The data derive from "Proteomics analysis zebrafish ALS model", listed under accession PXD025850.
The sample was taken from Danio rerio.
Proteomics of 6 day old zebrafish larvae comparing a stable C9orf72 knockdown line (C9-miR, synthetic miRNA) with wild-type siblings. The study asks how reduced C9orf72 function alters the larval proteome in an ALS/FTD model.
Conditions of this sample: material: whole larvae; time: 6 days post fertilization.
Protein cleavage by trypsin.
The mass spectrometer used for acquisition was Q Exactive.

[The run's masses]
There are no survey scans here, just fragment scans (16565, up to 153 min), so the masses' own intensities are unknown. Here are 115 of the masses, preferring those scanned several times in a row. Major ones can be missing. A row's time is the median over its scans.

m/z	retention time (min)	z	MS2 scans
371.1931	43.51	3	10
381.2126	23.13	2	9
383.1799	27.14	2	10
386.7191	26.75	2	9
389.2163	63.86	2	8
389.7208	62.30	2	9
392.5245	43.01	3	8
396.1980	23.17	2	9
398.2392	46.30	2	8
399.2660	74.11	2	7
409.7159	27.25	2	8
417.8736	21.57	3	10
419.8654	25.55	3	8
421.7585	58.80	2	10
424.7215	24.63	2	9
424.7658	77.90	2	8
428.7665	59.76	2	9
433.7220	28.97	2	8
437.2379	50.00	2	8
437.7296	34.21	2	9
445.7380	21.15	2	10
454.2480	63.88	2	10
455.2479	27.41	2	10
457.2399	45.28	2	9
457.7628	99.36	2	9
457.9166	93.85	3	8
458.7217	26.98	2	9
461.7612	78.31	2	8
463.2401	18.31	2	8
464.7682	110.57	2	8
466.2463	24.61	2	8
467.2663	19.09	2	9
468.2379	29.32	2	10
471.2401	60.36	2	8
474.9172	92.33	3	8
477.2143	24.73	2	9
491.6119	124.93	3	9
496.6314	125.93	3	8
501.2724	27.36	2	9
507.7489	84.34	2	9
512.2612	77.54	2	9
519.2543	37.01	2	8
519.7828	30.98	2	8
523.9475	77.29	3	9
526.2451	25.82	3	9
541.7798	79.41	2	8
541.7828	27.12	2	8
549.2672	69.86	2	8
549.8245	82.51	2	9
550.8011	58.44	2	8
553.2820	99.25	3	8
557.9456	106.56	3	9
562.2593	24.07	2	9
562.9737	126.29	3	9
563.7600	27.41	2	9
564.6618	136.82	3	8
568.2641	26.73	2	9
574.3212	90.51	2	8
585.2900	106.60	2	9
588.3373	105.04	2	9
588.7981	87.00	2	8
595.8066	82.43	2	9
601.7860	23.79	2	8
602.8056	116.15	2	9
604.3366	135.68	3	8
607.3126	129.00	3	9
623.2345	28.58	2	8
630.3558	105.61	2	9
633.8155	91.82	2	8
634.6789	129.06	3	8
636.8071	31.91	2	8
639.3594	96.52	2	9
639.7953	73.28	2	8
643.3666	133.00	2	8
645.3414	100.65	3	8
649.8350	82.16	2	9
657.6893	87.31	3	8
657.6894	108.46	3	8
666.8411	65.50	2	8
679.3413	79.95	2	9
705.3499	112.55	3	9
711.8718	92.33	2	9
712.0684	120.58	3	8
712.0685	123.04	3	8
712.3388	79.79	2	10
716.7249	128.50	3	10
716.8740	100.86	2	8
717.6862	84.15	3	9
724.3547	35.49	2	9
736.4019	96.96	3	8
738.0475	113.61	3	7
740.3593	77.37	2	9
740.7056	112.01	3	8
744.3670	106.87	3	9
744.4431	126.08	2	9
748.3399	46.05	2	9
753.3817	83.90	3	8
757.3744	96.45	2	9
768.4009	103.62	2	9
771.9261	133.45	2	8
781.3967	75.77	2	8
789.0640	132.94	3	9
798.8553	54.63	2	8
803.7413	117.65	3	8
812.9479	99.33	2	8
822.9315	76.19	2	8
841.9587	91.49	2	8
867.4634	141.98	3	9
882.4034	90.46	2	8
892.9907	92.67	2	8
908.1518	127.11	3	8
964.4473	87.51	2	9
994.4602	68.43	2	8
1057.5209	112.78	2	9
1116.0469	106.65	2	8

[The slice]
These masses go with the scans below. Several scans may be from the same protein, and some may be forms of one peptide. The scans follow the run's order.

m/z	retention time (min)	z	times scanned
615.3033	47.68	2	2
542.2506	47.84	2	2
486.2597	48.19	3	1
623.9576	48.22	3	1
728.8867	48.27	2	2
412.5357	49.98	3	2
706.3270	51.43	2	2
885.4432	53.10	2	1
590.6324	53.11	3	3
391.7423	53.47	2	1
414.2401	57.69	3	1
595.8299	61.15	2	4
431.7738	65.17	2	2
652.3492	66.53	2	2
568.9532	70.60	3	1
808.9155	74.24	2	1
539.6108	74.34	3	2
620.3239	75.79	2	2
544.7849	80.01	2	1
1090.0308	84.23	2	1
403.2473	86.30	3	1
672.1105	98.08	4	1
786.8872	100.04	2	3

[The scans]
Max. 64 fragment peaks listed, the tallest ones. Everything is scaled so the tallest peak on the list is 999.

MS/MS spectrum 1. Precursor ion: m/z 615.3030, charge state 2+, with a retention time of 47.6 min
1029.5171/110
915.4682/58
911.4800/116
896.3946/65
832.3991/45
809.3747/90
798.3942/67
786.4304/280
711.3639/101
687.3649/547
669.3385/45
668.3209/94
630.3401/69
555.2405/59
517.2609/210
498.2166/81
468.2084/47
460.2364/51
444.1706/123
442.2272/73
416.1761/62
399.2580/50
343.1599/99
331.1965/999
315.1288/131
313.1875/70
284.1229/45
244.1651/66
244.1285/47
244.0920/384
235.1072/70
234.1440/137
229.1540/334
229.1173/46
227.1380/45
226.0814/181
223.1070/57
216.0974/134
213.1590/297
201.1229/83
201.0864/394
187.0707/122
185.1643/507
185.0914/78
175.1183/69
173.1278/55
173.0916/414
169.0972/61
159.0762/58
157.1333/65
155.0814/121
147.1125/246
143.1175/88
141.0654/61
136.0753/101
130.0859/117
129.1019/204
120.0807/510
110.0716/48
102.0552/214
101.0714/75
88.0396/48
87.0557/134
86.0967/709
Peak identities: {"y1": 147.1125, "y2": 234.1440, "y3": 331.1965, "y4": 460.2364, "y5": 517.2609, "y6": 630.3401, "y7": 687.3649, "y8": 786.4304, "y9": 915.4682, "y10": 1029.5171, "b2": 201.0864, "b3": 315.1288, "b4": 444.1706, "y1-18": 129.1019, "y1-17": 130.0859, "y3-18": 313.1875, "y4-18": 442.2272, "a2": 173.0916, "a4": 416.1761, "internal GE-28": 159.0762, "internal PS": 185.0914, "internal GE": 187.0707, "internal EV-28": 201.1229, "internal EN-28": 216.0974, "internal EN-18": 226.0814, "internal EV": 229.1173, "internal EN": 244.0920, "internal GEP": 284.1229, "internal NEV": 343.1599, "imm. L/I": 86.0967, "imm. N": 87.0557, "imm. E": 102.0552}
Interpretation: AENEVGLGEPSK 99%
Source protein: Titin isoform X1 (ttn.2, A0AC58GHF7)

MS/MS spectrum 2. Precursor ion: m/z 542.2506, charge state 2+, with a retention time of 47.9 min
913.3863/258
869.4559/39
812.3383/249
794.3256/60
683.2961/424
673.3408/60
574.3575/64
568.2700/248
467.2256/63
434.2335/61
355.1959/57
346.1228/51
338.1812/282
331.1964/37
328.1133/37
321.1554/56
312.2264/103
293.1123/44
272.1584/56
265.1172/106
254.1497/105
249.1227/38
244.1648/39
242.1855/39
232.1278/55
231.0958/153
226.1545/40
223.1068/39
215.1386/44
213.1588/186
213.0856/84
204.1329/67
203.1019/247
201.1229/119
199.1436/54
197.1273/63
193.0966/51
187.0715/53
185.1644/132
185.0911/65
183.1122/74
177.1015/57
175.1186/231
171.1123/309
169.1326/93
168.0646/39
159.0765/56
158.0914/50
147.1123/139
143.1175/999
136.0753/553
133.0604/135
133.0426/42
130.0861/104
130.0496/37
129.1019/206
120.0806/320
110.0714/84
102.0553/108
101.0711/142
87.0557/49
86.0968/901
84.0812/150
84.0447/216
Peak identities: {"y1": 175.1186, "y2": 338.1812, "y3": 467.2256, "y4": 568.2700, "y5": 683.2961, "y6": 812.3383, "y7": 913.3863, "b2": 171.1123, "b3": 272.1584, "y1-17": 158.0914, "y2-17": 321.1554, "y6-18": 794.3256, "b3-18": 254.1497, "a2": 143.1175, "a3": 244.1648, "internal LT-18": 197.1273, "internal TE-28": 203.1019, "internal TE-18": 213.0856, "internal LT": 215.1386, "internal TE": 231.0958, "internal EY-28": 265.1172, "internal EY": 293.1123, "internal TED-18": 328.1133, "internal TED": 346.1228, "imm. E-18": 84.0447, "imm. L/I": 86.0968, "imm. E": 102.0553, "imm. Y": 136.0753}
Interpretation: GLTEDTEYR 99%
Source protein: Titin isoform X1 (ttn.2, A0AC58GHF7)

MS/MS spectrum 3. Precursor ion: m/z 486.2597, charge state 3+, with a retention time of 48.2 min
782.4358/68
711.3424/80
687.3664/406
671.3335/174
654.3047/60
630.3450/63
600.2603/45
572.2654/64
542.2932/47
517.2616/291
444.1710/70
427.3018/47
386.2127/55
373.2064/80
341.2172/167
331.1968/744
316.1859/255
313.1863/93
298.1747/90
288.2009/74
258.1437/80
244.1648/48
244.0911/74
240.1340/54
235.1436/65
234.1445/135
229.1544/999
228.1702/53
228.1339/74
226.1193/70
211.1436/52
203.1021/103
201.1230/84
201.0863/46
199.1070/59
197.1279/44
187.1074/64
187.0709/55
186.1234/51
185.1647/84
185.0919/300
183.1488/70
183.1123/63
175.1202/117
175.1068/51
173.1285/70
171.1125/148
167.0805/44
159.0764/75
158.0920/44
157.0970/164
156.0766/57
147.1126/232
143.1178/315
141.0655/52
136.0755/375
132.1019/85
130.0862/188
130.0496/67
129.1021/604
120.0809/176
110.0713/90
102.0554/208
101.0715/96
Relative to scan 1, the neutral mass is about 227.17 Da heavier. The peaks in common include that scan's y1, y2, y3, y5, y6 and y7. Shifted by that mass: scan 1's b3 to 542.2932 (b5 here), b4 to 671.3335 (b6 here).
Peak identities: {"y1": 147.1126, "y2": 234.1445, "y3": 331.1968, "y5": 517.2616, "y6": 630.3450, "y7": 687.3664, "b2": 228.1702, "b5": 542.2932, "b6": 671.3335, "y1-18": 129.1021, "y1-17": 130.0862, "y3-18": 313.1863, "y3-18^2": 157.0970, "b2-17": 211.1436, "b6-17": 654.3047, "internal GLG": 228.1339, "internal AENE": 444.1710, "imm. E": 102.0554}
Interpretation: VKAENEVGLGEPSK 99%
Source protein: Titin isoform X1 (ttn.2, A0AC58GHF7)

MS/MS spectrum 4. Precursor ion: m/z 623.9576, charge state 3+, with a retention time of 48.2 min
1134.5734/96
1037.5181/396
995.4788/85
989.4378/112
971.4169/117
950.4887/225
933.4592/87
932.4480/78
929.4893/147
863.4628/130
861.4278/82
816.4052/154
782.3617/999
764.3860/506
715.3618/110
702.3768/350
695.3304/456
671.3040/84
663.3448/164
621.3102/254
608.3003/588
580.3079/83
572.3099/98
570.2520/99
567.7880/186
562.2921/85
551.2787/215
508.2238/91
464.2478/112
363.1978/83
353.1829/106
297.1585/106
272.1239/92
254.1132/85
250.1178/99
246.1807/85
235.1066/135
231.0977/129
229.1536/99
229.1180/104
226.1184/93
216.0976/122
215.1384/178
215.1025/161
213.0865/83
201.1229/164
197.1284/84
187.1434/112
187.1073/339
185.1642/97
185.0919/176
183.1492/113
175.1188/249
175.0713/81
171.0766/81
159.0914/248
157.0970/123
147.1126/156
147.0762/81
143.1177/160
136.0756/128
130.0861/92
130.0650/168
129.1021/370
Peak identities: {"y1": 175.1188, "y3": 363.1978, "y4": 464.2478, "y5": 551.2787, "y6": 608.3003, "y7": 695.3304, "y8": 782.3617, "y11": 995.4788, "b9": 989.4378, "b5-18": 570.2520, "b6-18": 671.3040, "b9-18": 971.4169, "imm. W": 159.0914}
Interpretation: ESNKETWGGVSSGSTSTR 99%
Source protein: Titin isoform X1 (ttn.2, A0AC58GHF7)
Apparently also in the isolation window: IPSSVTTSSNVR (2+, m/z 624.33): y5 562.2921, y6 663.3448, y7 764.3860, y8 863.4628, y9 950.4887, y10 1037.5181, y11 1134.5734

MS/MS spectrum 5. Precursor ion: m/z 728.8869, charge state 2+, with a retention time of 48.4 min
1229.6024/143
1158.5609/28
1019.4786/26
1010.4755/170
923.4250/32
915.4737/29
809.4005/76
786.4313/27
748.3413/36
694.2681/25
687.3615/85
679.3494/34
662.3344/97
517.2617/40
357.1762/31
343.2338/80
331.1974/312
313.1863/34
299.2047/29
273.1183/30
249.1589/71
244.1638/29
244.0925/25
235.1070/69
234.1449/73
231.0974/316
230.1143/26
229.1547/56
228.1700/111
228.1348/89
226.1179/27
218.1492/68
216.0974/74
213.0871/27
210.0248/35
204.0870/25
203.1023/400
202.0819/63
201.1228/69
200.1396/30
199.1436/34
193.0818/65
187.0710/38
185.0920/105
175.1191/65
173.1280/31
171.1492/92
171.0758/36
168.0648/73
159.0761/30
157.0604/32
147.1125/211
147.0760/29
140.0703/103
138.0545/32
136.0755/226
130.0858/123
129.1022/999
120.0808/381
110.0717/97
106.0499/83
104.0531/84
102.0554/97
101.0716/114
Same neutral mass as scan 3, in a different charge state and at about the same time. The peaks in common include scan 3's b2, y1, y2, y3, y5 and y7.
Peak identities: {"y1": 147.1125, "y2": 234.1449, "y3": 331.1974, "y5": 517.2617, "y7": 687.3615, "y8": 786.4313, "y9": 915.4737, "y11": 1158.5609, "y12": 1229.6024, "y13^2": 679.3494, "b2": 228.1700, "b3": 299.2047, "y1-18": 129.1022, "y1-17": 130.0858, "y3-18": 313.1863, "b8-18": 809.4005, "internal GLG": 228.1348, "internal GLGE": 357.1762, "imm. E": 102.0554}
Interpretation: VKAENEVGLGEPSK 99%
Source protein: Titin isoform X1 (ttn.2, A0AC58GHF7)

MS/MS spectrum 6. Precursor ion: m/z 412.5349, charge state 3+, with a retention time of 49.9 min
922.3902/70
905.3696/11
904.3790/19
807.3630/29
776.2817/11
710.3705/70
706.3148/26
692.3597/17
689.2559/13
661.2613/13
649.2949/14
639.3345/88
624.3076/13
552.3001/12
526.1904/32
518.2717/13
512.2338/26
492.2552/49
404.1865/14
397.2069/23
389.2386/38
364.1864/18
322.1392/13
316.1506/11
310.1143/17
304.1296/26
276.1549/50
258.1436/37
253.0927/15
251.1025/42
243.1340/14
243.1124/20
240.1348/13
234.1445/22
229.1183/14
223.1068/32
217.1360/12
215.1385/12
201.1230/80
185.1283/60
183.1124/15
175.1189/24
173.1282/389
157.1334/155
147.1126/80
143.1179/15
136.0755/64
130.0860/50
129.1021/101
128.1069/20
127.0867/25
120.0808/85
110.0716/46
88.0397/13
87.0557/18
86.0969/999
Peak identities: {"y1": 147.1126, "y2": 234.1445, "y3": 397.2069, "y4": 512.2338, "y5": 649.2949, "y6": 706.3148, "y7": 807.3630, "y7^2": 404.1865, "y8": 922.3902, "b2": 201.1230, "y1-18": 129.1021, "y1-17": 130.0860, "y8-18": 904.3790, "y8-17": 905.3696, "b2-18": 183.1124, "a2": 173.1282, "internal YS-28": 223.1068, "internal ID": 229.1183, "internal YS": 251.1025, "internal HD": 253.0927, "internal GHD": 310.1143, "internal SID": 316.1506, "imm. L/I": 86.0969, "imm. D": 88.0397, "imm. H": 110.0716, "imm. Y": 136.0755}
Interpretation: ISIDTGHDYSK 99%
Source protein: Titin isoform X1 (ttn.2, A0AC58GHF7)

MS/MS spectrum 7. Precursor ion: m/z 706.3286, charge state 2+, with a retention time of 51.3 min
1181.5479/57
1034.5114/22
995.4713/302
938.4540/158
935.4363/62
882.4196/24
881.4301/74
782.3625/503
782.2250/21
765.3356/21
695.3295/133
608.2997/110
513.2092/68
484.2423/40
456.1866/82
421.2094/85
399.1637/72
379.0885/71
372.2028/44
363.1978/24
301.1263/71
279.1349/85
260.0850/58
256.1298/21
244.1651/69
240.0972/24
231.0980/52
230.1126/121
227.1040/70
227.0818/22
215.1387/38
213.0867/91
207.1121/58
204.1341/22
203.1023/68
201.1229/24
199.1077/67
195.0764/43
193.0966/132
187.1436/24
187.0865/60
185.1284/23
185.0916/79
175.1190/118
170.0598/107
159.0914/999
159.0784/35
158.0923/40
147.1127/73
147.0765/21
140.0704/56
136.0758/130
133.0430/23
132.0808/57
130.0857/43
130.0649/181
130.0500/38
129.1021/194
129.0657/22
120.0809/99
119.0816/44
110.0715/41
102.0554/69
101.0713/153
Compared with scan 4, this peptide measures about 458.21 Da lighter. The peaks in common include that scan's y1, y3, y6, y7, y8 and y11.
Peak identities: {"y1": 175.1190, "y3": 363.1978, "y6": 608.2997, "y7": 695.3295, "y8": 782.3625, "y9": 881.4301, "y10": 938.4540, "y11": 995.4713, "y12": 1181.5479, "b2": 231.0980, "y1-17": 158.0923, "y8-17": 765.3356, "b2-18": 213.0867, "b3-18": 399.1637, "b4-18": 456.1866, "b5-18": 513.2092, "a1": 102.0554, "a2": 203.1023, "internal WGG": 301.1263, "imm. W": 159.0914}
Interpretation: ETWGGVSSGSTSTR 99%
Source protein: Titin isoform X1 (ttn.2, A0AC58GHF7)

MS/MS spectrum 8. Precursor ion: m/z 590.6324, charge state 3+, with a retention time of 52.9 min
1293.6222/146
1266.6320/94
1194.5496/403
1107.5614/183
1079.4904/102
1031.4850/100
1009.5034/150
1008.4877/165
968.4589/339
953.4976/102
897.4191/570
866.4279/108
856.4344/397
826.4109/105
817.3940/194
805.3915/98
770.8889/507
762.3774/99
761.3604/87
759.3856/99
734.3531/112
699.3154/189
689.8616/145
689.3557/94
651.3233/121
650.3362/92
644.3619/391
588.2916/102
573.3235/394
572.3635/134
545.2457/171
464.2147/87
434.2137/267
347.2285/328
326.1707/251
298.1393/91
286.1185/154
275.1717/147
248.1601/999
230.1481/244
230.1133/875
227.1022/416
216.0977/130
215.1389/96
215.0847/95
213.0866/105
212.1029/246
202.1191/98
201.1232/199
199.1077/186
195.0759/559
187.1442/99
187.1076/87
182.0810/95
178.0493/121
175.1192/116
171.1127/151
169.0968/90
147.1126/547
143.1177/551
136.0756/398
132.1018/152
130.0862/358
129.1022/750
Peak identities: {"y1": 147.1126, "y2": 248.1601, "y3": 347.2285, "y5": 573.3235, "y6": 644.3619, "y7": 759.3856, "y8": 856.4344, "y9": 953.4976, "y11": 1107.5614, "y13^2": 689.3557, "y14^2": 770.8889, "b2": 230.1133, "b7": 817.3940, "y1-18": 129.1022, "y1-17": 130.0862, "y2-18": 230.1481, "y14-17^2": 762.3774, "y15-17^2": 826.4109, "b2-18": 212.1029, "b2-17": 213.0866, "b8-17": 897.4191, "a2": 202.1191, "internal AP": 169.0968, "internal PE-28": 199.1077, "internal VT": 201.1232, "internal PE": 227.1022, "internal APE": 298.1393, "internal PEV": 326.1707, "internal YNR": 434.2137, "internal PGPPD": 464.2147, "imm. Y": 136.0756, "y13^2 iso1": 689.8616}
Interpretation: TQYNRPGPPDAPEVTK 99%
Source protein: Titin isoform X1 (ttn.2, A0AC58GHF7)

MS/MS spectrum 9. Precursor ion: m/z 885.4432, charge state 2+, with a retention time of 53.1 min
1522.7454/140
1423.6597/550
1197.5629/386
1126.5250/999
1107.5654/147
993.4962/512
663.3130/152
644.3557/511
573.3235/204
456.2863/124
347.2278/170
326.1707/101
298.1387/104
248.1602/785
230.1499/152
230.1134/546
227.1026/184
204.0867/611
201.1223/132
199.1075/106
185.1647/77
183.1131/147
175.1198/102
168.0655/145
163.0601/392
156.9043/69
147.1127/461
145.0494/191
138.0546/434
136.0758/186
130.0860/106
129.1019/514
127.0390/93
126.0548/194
Same neutral mass as scan 8, at another charge and at about the same time. Recurring here: that scan's b2, y1, y2, y3, y5, y6 and y11.
Peak identities: {"y1": 147.1127, "y2": 248.1602, "y3": 347.2278, "y5": 573.3235, "y6": 644.3557, "y11": 1107.5654, "b2": 230.1134, "b10": 1126.5250, "b11": 1197.5629, "b13": 1423.6597, "y1-18": 129.1019, "y1-17": 130.0860, "y2-18": 230.1499, "b9-18": 993.4962, "internal VT-18": 183.1131, "internal PE-28": 199.1075, "internal VT": 201.1223, "internal PE": 227.1026, "internal APE": 298.1387, "internal PEV": 326.1707, "imm. Y": 136.0758}
Interpretation: TQYNRPGPPDAPEVTK 90%
Source protein: Titin isoform X1 (ttn.2, A0AC58GHF7)

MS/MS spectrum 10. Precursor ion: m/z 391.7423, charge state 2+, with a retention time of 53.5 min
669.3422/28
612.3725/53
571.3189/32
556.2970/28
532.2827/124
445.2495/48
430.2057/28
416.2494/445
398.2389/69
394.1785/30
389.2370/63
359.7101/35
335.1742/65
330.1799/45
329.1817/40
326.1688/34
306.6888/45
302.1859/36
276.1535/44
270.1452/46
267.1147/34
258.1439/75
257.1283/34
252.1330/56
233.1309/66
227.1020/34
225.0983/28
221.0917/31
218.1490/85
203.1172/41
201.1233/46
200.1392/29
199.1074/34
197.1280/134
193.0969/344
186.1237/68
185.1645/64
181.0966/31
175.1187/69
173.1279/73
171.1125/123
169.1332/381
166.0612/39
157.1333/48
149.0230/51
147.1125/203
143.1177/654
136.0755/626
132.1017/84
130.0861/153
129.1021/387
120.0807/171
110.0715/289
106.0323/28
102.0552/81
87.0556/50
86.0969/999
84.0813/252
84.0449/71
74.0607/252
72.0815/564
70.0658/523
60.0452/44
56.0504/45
Peak identities: {"y1": 147.1125, "y2": 218.1490, "y4": 416.2494, "y6": 612.3725, "y6^2": 306.6888, "b2": 171.1125, "y1-18": 129.1021, "y1-17": 130.0861, "y2-18": 200.1392, "y2-17": 201.1233, "y4-18": 398.2389, "a2": 143.1177, "internal PV-28": 169.1332, "internal PT-18": 181.0966, "internal PV": 197.1280, "internal PT": 199.1074, "internal PTA-18": 252.1330, "internal PTA": 270.1452, "imm. P": 70.0658, "imm. V": 72.0815, "imm. T": 74.0607, "imm. K-17": 84.0813, "imm. L/I": 86.0969}
Interpretation: GLPVPTAK 95%
Source protein: Titin isoform X1 (ttn.2, A0AC58GHF7)

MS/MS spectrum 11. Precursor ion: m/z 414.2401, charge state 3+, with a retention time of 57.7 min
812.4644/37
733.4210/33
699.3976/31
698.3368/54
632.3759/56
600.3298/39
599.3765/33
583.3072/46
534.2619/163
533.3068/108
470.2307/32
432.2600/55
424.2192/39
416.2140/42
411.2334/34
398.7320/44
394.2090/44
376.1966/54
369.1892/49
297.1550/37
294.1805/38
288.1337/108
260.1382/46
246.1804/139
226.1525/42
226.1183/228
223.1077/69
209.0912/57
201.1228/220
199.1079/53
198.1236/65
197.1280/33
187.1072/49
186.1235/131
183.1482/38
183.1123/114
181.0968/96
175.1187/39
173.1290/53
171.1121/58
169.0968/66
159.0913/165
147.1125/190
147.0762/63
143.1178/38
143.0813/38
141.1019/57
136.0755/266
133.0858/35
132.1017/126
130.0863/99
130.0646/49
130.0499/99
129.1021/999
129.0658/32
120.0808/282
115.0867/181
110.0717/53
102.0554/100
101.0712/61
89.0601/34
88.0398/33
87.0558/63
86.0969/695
Peak identities: {"y1": 147.1125, "y2": 246.1804, "y3": 432.2600, "y4": 533.3068, "y5": 632.3759, "y6": 733.4210, "b2": 186.1235, "b4": 411.2334, "y1-18": 129.1021, "y1-17": 130.0863, "y7-18": 812.4644, "b2-17": 169.0968, "b3-18^2": 133.0858, "b4-17": 394.2090, "imm. Q": 101.0712, "imm. W": 159.0913}
Interpretation: GKPQPTVTWVK 99%
Source protein: Titin isoform X1 (ttn.2, A0AC58GHF7)

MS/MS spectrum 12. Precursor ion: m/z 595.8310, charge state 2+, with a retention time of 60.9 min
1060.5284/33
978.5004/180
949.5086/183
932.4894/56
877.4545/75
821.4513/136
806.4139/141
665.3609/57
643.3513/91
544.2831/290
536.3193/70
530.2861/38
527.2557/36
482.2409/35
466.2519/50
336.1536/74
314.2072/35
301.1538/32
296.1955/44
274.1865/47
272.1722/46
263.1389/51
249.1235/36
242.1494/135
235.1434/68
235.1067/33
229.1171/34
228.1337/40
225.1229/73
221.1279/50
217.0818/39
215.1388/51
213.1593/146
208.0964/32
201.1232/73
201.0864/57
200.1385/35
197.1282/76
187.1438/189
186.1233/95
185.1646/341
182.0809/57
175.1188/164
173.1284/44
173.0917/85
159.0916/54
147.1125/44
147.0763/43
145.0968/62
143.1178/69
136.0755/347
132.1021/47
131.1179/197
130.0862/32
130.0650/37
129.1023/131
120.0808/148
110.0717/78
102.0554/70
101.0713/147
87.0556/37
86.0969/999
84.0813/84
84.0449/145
Peak identities: {"y1": 175.1188, "y2": 274.1865, "y4": 536.3193, "y5": 665.3609, "y7": 821.4513, "y8": 949.5086, "b2": 242.1494, "y8-17": 932.4894, "y8-18^2": 466.2519, "y9-18^2": 530.2861, "b2-17": 225.1229, "imm. E-18": 84.0449, "imm. L/I": 86.0969, "imm. Q": 101.0713, "imm. E": 102.0554, "imm. Y": 136.0755}
Interpretation: LQQGVEYVVR 99%
Source protein: Titin isoform X1 (ttn.2, A0AC58GHF7)

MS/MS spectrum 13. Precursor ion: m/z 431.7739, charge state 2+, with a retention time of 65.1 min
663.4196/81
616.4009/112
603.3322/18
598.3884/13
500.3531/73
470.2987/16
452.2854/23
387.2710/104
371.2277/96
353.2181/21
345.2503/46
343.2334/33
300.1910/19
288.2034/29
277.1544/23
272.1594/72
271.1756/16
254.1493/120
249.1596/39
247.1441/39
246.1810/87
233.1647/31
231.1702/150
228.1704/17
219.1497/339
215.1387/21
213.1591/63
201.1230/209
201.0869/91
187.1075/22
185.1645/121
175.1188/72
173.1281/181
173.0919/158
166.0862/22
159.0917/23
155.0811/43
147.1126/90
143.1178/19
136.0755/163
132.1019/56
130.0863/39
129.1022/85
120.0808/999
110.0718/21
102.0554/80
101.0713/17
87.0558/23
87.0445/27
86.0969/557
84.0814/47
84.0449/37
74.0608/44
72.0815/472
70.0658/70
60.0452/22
Peak identities: {"y1": 147.1126, "y2": 246.1810, "y3": 345.2503, "y6": 616.4009, "b2": 247.1441, "y1-18": 129.1022, "y1-17": 130.0863, "y2-18": 228.1704, "y6-18": 598.3884, "y6-17^2": 300.1910, "a2": 219.1497, "internal IV-28": 185.1645, "internal IV": 213.1591, "internal TI": 215.1387, "internal GTI-18": 254.1493, "internal GTI": 272.1594, "internal VGTI": 371.2277, "imm. V": 72.0815, "imm. T": 74.0608, "imm. K-17": 84.0814, "imm. L/I": 86.0969, "imm. F": 120.0808}
Interpretation: FVGTIVVK 95%
Source protein: Titin isoform X1 (ttn.2, A0AC58GHF7)

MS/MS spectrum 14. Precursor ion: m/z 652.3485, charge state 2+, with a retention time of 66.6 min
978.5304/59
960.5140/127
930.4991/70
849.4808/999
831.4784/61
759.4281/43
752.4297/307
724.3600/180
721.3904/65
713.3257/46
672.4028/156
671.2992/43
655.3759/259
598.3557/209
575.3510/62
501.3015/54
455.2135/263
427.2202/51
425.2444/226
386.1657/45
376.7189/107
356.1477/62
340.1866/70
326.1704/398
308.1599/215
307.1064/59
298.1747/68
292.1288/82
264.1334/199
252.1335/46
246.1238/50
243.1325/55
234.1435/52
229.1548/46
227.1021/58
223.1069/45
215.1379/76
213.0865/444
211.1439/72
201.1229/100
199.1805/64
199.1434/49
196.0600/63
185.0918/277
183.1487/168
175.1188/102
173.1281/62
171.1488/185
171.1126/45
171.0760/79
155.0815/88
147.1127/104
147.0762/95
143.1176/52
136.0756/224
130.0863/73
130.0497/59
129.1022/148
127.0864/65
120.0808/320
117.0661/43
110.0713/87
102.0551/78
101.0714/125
Peak identities: {"y1": 147.1127, "y5": 501.3015, "y6": 598.3557, "y7": 655.3759, "y8": 752.4297, "y8^2": 376.7189, "y9": 849.4808, "y9^2": 425.2444, "y10": 978.5304, "b2": 213.0865, "b3": 326.1704, "b4": 455.2135, "y1-18": 129.1022, "y1-17": 130.0863, "y9-18": 831.4784, "y10-18": 960.5140, "b3-18": 308.1599, "a2": 185.0918, "a3": 298.1747, "a4": 427.2202, "internal PG-28": 127.0864, "internal PG": 155.0815, "internal SL-28": 173.1281, "internal PI-28": 183.1487, "internal SL": 201.1229, "internal PI": 211.1439, "internal IE-28": 215.1379, "internal EP": 227.1021, "internal IE": 243.1325, "internal PPG": 252.1335, "internal PIE": 340.1866, "imm. E": 102.0551}
Interpretation: DPIEPPGPPGSLK 99%
Source protein: Titin isoform X1 (ttn.2, A0AC58GHF7)

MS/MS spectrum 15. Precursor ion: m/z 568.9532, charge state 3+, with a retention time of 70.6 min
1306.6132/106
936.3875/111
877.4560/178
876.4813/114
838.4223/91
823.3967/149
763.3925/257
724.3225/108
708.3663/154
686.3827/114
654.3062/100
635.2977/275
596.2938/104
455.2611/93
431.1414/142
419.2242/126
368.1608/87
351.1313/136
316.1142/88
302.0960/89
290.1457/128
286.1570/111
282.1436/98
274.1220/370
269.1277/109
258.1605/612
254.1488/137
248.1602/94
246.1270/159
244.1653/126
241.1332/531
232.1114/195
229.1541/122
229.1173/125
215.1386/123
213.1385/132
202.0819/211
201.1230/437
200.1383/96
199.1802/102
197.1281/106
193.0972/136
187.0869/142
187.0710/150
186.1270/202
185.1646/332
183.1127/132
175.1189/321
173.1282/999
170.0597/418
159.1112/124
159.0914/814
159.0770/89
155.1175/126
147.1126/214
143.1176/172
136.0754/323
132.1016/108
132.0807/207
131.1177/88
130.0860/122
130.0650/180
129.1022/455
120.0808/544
Peak identities: {"y1": 147.1126, "y2": 248.1602, "y4": 419.2242, "y6": 635.2977, "y7": 763.3925, "y8": 876.4813, "y11^2": 596.2938, "y12": 1306.6132, "b2": 286.1570, "y1-18": 129.1022, "y1-17": 130.0860, "a2": 258.1605, "internal DGE": 302.0960, "internal GEE": 316.1142, "internal DGEE": 431.1414, "imm. W": 159.0914}
Interpretation: WVIDGEEIKSEGNTK 99%
Source protein: Titin isoform X1 (ttn.2, A0AC58GHF7)

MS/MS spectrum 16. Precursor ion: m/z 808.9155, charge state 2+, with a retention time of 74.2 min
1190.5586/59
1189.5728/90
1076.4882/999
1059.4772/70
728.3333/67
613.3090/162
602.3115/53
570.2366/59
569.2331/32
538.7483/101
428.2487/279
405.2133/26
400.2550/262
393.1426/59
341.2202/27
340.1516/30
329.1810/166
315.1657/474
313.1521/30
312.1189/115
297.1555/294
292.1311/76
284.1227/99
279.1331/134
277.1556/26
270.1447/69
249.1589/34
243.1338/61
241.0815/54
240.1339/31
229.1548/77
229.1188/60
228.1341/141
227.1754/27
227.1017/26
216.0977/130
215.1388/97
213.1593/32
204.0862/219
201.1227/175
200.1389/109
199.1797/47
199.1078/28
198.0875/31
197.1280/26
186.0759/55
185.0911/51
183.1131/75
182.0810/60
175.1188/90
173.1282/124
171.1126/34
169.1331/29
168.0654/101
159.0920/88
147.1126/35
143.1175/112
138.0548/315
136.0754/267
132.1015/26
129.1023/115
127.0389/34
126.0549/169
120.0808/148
Peak identities: {"y1": 175.1188, "y4": 613.3090, "y5": 728.3333, "y8": 1076.4882, "y8^2": 538.7483, "y9": 1189.5728, "b2": 201.1227, "b3": 315.1657, "b4": 428.2487, "b2-18": 183.1131, "b3-18": 297.1555, "a2": 173.1282, "a4": 400.2550, "internal TN-18": 198.0875, "internal LI-28": 199.1797, "internal NL-28": 200.1389, "internal TN": 216.0977, "internal LI": 227.1754, "internal NL": 228.1341, "internal YQ": 292.1311, "internal TNL": 329.1810, "internal NLI": 341.2202, "imm. F": 120.0808, "imm. Y": 136.0754}
Interpretation: VTNLIPNHDYQFR 99%
Source protein: Titin isoform X1 (ttn.2, A0AC58GHF7)

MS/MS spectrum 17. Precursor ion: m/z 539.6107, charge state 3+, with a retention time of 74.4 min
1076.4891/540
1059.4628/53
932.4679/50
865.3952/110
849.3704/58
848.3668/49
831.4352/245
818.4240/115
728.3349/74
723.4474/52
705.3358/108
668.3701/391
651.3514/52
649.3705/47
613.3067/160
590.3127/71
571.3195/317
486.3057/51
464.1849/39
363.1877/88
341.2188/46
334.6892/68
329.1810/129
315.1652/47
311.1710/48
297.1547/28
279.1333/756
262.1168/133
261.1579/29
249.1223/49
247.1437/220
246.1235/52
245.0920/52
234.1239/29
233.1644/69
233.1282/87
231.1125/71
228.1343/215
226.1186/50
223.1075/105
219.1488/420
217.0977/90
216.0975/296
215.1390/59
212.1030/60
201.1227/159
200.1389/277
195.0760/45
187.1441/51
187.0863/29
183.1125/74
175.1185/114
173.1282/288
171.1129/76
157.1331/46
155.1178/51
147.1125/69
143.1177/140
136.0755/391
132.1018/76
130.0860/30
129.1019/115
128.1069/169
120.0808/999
Same neutral mass as scan 16, in a different charge state and at about the same time. The peaks in common include that scan's b2, b3, y1, y4, y5 and y8.
Peak identities: {"y1": 175.1185, "y4": 613.3067, "y5": 728.3349, "y6": 865.3952, "y8": 1076.4891, "b2": 201.1227, "b3": 315.1652, "y6-17": 848.3668, "y8-17": 1059.4628, "b2-18": 183.1125, "b3-18": 297.1547, "a2": 173.1282, "internal TNL-18": 311.1710, "internal TNL": 329.1810, "internal NLI": 341.2188, "internal PNHD": 464.1849, "imm. F": 120.0808, "imm. Y": 136.0755}
Interpretation: VTNLIPNHDYQFR 99%
Source protein: Titin isoform X1 (ttn.2, A0AC58GHF7)

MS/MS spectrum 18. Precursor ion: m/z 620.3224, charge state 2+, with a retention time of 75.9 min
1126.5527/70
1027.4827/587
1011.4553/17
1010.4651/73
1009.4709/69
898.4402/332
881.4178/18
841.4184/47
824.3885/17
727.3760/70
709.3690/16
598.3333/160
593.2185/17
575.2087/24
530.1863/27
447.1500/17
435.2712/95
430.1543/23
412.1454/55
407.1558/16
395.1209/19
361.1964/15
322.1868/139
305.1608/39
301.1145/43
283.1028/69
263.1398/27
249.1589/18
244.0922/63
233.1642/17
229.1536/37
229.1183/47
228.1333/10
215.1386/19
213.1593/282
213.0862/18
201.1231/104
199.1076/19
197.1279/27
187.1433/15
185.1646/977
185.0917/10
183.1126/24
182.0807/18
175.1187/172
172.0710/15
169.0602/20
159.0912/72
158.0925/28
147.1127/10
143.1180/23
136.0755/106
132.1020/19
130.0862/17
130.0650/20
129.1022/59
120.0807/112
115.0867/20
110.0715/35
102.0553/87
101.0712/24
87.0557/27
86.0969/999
Peak identities: {"y1": 175.1187, "y2": 322.1868, "y3": 435.2712, "y4": 598.3333, "y5": 727.3760, "y6": 841.4184, "y7": 898.4402, "y8": 1027.4827, "y9": 1126.5527, "b2": 213.1593, "y1-17": 158.0925, "y2-17": 305.1608, "y5-18": 709.3690, "y6-17": 824.3885, "y7-17": 881.4178, "y8-18": 1009.4709, "y8-17": 1010.4651, "a2": 185.1646, "internal GN": 172.0710, "internal VE-28": 201.1231, "internal VE": 229.1183, "internal NE": 244.0922, "internal EGN-18": 283.1028, "internal EGN": 301.1145, "internal NEY": 407.1558, "internal EGNE": 430.1543, "imm. L/I": 86.0969, "imm. N": 87.0557, "imm. E": 102.0553, "imm. F": 120.0807, "imm. Y": 136.0755}
Interpretation: LVEGNEYIFR 99%
Source protein: Titin isoform X1 (ttn.2, A0AC58GHF7)

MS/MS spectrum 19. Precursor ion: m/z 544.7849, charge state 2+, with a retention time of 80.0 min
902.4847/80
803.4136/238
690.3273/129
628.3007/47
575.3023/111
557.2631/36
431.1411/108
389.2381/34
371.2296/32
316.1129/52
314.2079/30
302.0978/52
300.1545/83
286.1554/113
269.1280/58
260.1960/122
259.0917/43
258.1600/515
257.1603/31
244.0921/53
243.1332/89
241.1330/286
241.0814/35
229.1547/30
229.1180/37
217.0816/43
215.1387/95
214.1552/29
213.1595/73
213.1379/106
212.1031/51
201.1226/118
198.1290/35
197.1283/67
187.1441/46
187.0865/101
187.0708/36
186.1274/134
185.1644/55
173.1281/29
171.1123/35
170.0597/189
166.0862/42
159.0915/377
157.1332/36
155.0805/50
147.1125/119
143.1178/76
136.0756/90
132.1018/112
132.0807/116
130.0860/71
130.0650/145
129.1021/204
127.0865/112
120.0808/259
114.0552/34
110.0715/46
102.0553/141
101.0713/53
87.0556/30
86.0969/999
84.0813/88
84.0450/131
Against scan 15, the neutral mass is about 616.28 Da lighter. Recurring here: scan 15's b2 and y1. Moved by the same mass: scan 15's y8 to 260.1960 (y2 here), y12 to 690.3273 (y6 here).
Peak identities: {"y1": 147.1125, "y2": 260.1960, "y3": 389.2381, "y5": 575.3023, "y6": 690.3273, "y7": 803.4136, "y8": 902.4847, "b2": 286.1554, "y1-18": 129.1021, "y1-17": 130.0860, "y3-18": 371.2296, "a2": 258.1600, "internal VI-28": 185.1644, "internal GE": 187.0708, "internal ID-28": 201.1226, "internal VI": 213.1595, "internal EI-28": 215.1387, "internal ID": 229.1180, "internal EE-18": 241.0814, "internal EI": 243.1332, "internal EE": 259.0917, "internal DGE": 302.0978, "internal GEE": 316.1129, "internal DGEE": 431.1411, "imm. E-18": 84.0450, "imm. K-17": 84.0813, "imm. L/I": 86.0969, "imm. E": 102.0553, "imm. W": 159.0915}
Interpretation: WVIDGEEIK 99%
Source protein: Titin isoform X1 (ttn.2, A0AC58GHF7)

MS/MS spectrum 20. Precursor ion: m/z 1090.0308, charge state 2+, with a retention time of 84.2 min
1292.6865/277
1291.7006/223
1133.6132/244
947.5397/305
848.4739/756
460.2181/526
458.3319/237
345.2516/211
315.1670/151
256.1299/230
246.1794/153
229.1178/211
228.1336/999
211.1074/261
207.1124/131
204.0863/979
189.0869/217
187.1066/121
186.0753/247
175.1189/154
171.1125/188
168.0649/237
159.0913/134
Peak identities: {"y2": 246.1794, "y3": 345.2516, "y4": 458.3319, "y8": 848.4739, "y9": 947.5397, "y10": 1133.6132, "y12": 1291.7006, "b2": 228.1336, "b3": 315.1670, "b2-17": 211.1074, "internal VS": 187.1066, "internal ST": 189.0869, "internal DI": 229.1178, "imm. W": 159.0913}
Interpretation: VQSTNDGGESAWVSTSDIVVK 90%
Source protein: Titin isoform X1 (ttn.2, A0AC58GHF7)

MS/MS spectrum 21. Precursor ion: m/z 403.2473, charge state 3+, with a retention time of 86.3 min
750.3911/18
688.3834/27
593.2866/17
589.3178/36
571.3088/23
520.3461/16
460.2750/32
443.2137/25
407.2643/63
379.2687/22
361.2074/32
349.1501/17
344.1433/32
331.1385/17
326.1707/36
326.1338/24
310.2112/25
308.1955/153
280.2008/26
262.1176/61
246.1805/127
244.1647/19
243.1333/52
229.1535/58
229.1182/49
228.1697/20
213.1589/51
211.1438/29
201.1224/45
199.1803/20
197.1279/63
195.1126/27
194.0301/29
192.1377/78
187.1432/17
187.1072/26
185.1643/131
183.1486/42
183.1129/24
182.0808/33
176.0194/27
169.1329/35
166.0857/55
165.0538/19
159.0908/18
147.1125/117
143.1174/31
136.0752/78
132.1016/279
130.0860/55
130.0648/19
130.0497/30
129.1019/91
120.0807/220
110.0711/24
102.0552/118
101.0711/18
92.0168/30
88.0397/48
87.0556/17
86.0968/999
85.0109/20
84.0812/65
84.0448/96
Peak identities: {"y1": 147.1125, "y2": 246.1805, "y3": 361.2074, "y4": 460.2750, "y5": 589.3178, "y6": 688.3834, "b2": 213.1589, "b3": 310.2112, "b4": 407.2643, "b5": 520.3461, "y1-18": 129.1019, "y1-17": 130.0860, "y2-18": 228.1697, "y2-17": 229.1535, "y5-18": 571.3088, "a2": 185.1643, "a4": 379.2687, "internal VP-28": 169.1329, "internal PI-28": 183.1486, "internal PP": 195.1126, "internal VP": 197.1279, "internal VE-28": 201.1224, "internal PI": 211.1438, "internal VE": 229.1182, "internal PPI": 308.1955, "internal EVD-18": 326.1338, "internal EVD": 344.1433, "internal VEVD": 443.2137, "imm. E-18": 84.0448, "imm. K-17": 84.0812, "imm. L/I": 86.0968, "imm. D": 88.0397, "imm. E": 102.0552}
Interpretation: LVPPIVEVDVK 99%
Source protein: Titin isoform X1 (ttn.2, A0AC58GHF7)

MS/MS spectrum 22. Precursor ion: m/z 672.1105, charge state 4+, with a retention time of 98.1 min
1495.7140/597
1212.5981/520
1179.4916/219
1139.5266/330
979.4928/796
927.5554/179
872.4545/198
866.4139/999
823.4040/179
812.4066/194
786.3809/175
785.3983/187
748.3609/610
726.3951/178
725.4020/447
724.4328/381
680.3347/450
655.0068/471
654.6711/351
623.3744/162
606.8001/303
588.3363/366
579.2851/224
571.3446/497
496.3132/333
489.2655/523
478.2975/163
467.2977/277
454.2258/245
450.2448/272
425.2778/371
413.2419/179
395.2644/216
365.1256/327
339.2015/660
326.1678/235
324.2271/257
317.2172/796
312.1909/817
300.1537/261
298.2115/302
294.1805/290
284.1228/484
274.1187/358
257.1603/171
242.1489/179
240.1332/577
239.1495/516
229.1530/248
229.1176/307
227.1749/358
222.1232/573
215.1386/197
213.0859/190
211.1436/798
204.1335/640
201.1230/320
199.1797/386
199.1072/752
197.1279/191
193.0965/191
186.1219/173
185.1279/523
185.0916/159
Peak identities: {"y2": 204.1335, "y3": 317.2172, "y5": 489.2655, "y6": 588.3363, "y8": 872.4545, "y11": 1212.5981, "y11^2": 606.8001, "y14": 1495.7140, "y14^2": 748.3609, "y15^2": 812.4066, "y18^3": 654.6711, "b2": 199.1072, "b3": 312.1909, "b4": 425.2778, "b5": 496.3132, "y2-18": 186.1219, "b3-18": 294.1805, "b5-18": 478.2975, "internal PGE": 284.1228, "internal ILA": 298.2115, "internal AID": 300.1537, "internal PIL": 324.2271, "internal IDP": 326.1678, "internal PLQ": 339.2015, "internal PILA": 395.2644, "internal DPLQ": 454.2258, "internal PLQK": 467.2977, "internal PILAID": 623.3744, "y18^3 iso1": 655.0068}
Interpretation: TPILAIDPLQKPGEPENFHVGDIGK 99%
Source protein: Titin isoform X1 (ttn.2, A0AC58GHF7)

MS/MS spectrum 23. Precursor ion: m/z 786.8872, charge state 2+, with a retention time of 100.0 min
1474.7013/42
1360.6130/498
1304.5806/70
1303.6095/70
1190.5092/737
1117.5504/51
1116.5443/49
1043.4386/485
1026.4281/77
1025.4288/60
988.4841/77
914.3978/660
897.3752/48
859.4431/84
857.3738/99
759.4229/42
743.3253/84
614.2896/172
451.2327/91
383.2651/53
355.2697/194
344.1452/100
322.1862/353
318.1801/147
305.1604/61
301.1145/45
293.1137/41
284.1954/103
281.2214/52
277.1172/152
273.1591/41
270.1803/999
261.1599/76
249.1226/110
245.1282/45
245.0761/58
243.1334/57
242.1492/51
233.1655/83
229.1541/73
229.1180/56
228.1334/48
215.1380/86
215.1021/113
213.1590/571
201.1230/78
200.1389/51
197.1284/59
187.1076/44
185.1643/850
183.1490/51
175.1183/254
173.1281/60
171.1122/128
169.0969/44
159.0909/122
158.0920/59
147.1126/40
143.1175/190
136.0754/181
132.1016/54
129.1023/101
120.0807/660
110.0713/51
Peak identities: {"y1": 175.1183, "y2": 322.1862, "y3": 451.2327, "y4": 614.2896, "y6": 857.3738, "y7": 914.3978, "y8": 1043.4386, "y9": 1190.5092, "y11": 1360.6130, "b2": 213.1590, "b3": 270.1803, "b4": 383.2651, "y1-17": 158.0920, "y2-17": 305.1604, "y7-17": 897.3752, "y8-18": 1025.4288, "a2": 185.1643, "a4": 355.2697, "internal LG-28": 143.1175, "internal LG": 171.1122, "internal LF-28": 233.1655, "internal FE-28": 249.1226, "internal LF": 261.1599, "internal FE": 277.1172, "internal LGL": 284.1954, "internal EY": 293.1137, "internal EGN": 301.1145, "internal GLF": 318.1801, "imm. F": 120.0807, "imm. Y": 136.0754}
Interpretation: VLGLFEGNEYEFR 99%
Source protein: Titin isoform X1 (ttn.2, A0AC58GHF7)

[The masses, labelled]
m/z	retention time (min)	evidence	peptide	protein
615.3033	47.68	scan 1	AENEVGLGEPSK	ttn.2
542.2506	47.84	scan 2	GLTEDTEYR	ttn.2
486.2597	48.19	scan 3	VKAENEVGLGEPSK	ttn.2
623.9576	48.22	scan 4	ESNKETWGGVSSGSTSTR	ttn.2
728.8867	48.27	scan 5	VKAENEVGLGEPSK	ttn.2
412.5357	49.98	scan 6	ISIDTGHDYSK	ttn.2
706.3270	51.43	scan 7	ETWGGVSSGSTSTR	ttn.2
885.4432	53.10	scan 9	TQYNRPGPPDAPEVTK	ttn.2
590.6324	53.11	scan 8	TQYNRPGPPDAPEVTK	ttn.2
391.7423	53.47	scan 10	GLPVPTAK	ttn.2
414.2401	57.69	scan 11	GKPQPTVTWVK	ttn.2
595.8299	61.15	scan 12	LQQGVEYVVR	ttn.2
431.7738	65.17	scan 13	FVGTIVVK	ttn.2
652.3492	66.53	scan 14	DPIEPPGPPGSLK	ttn.2
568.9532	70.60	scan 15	WVIDGEEIKSEGNTK	ttn.2
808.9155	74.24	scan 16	VTNLIPNHDYQFR	ttn.2
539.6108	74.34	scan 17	VTNLIPNHDYQFR	ttn.2
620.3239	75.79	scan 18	LVEGNEYIFR	ttn.2
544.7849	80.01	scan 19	WVIDGEEIK	ttn.2
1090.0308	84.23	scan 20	VQSTNDGGESAWVSTSDIVVK	ttn.2
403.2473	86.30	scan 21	LVPPIVEVDVK	ttn.2
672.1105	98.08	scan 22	TPILAIDPLQKPGEPENFHVGDIGK	ttn.2
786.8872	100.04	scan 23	VLGLFEGNEYEFR	ttn.2

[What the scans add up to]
- Scans 1, 2, 3, 4, 5, 6, 7, 8, 9, 10, 11, 12, 13, 14, 15, 16, 17, 18, 19, 20, 21, 22 and 23: 20 peptides of Titin isoform X1 (ttn.2, A0AC58GHF7). These scans cover residues 16202-16212, 16233-16255, 16342-16359, 16365-16374, 16461-16473, 16564-16572, 16786-16810, 16871-16891, 16903-16910, 16923-16933, 16943-16953, 17053-17062, 17084-17099, 17150-17176 and 17185-17197 of its 31820 residues.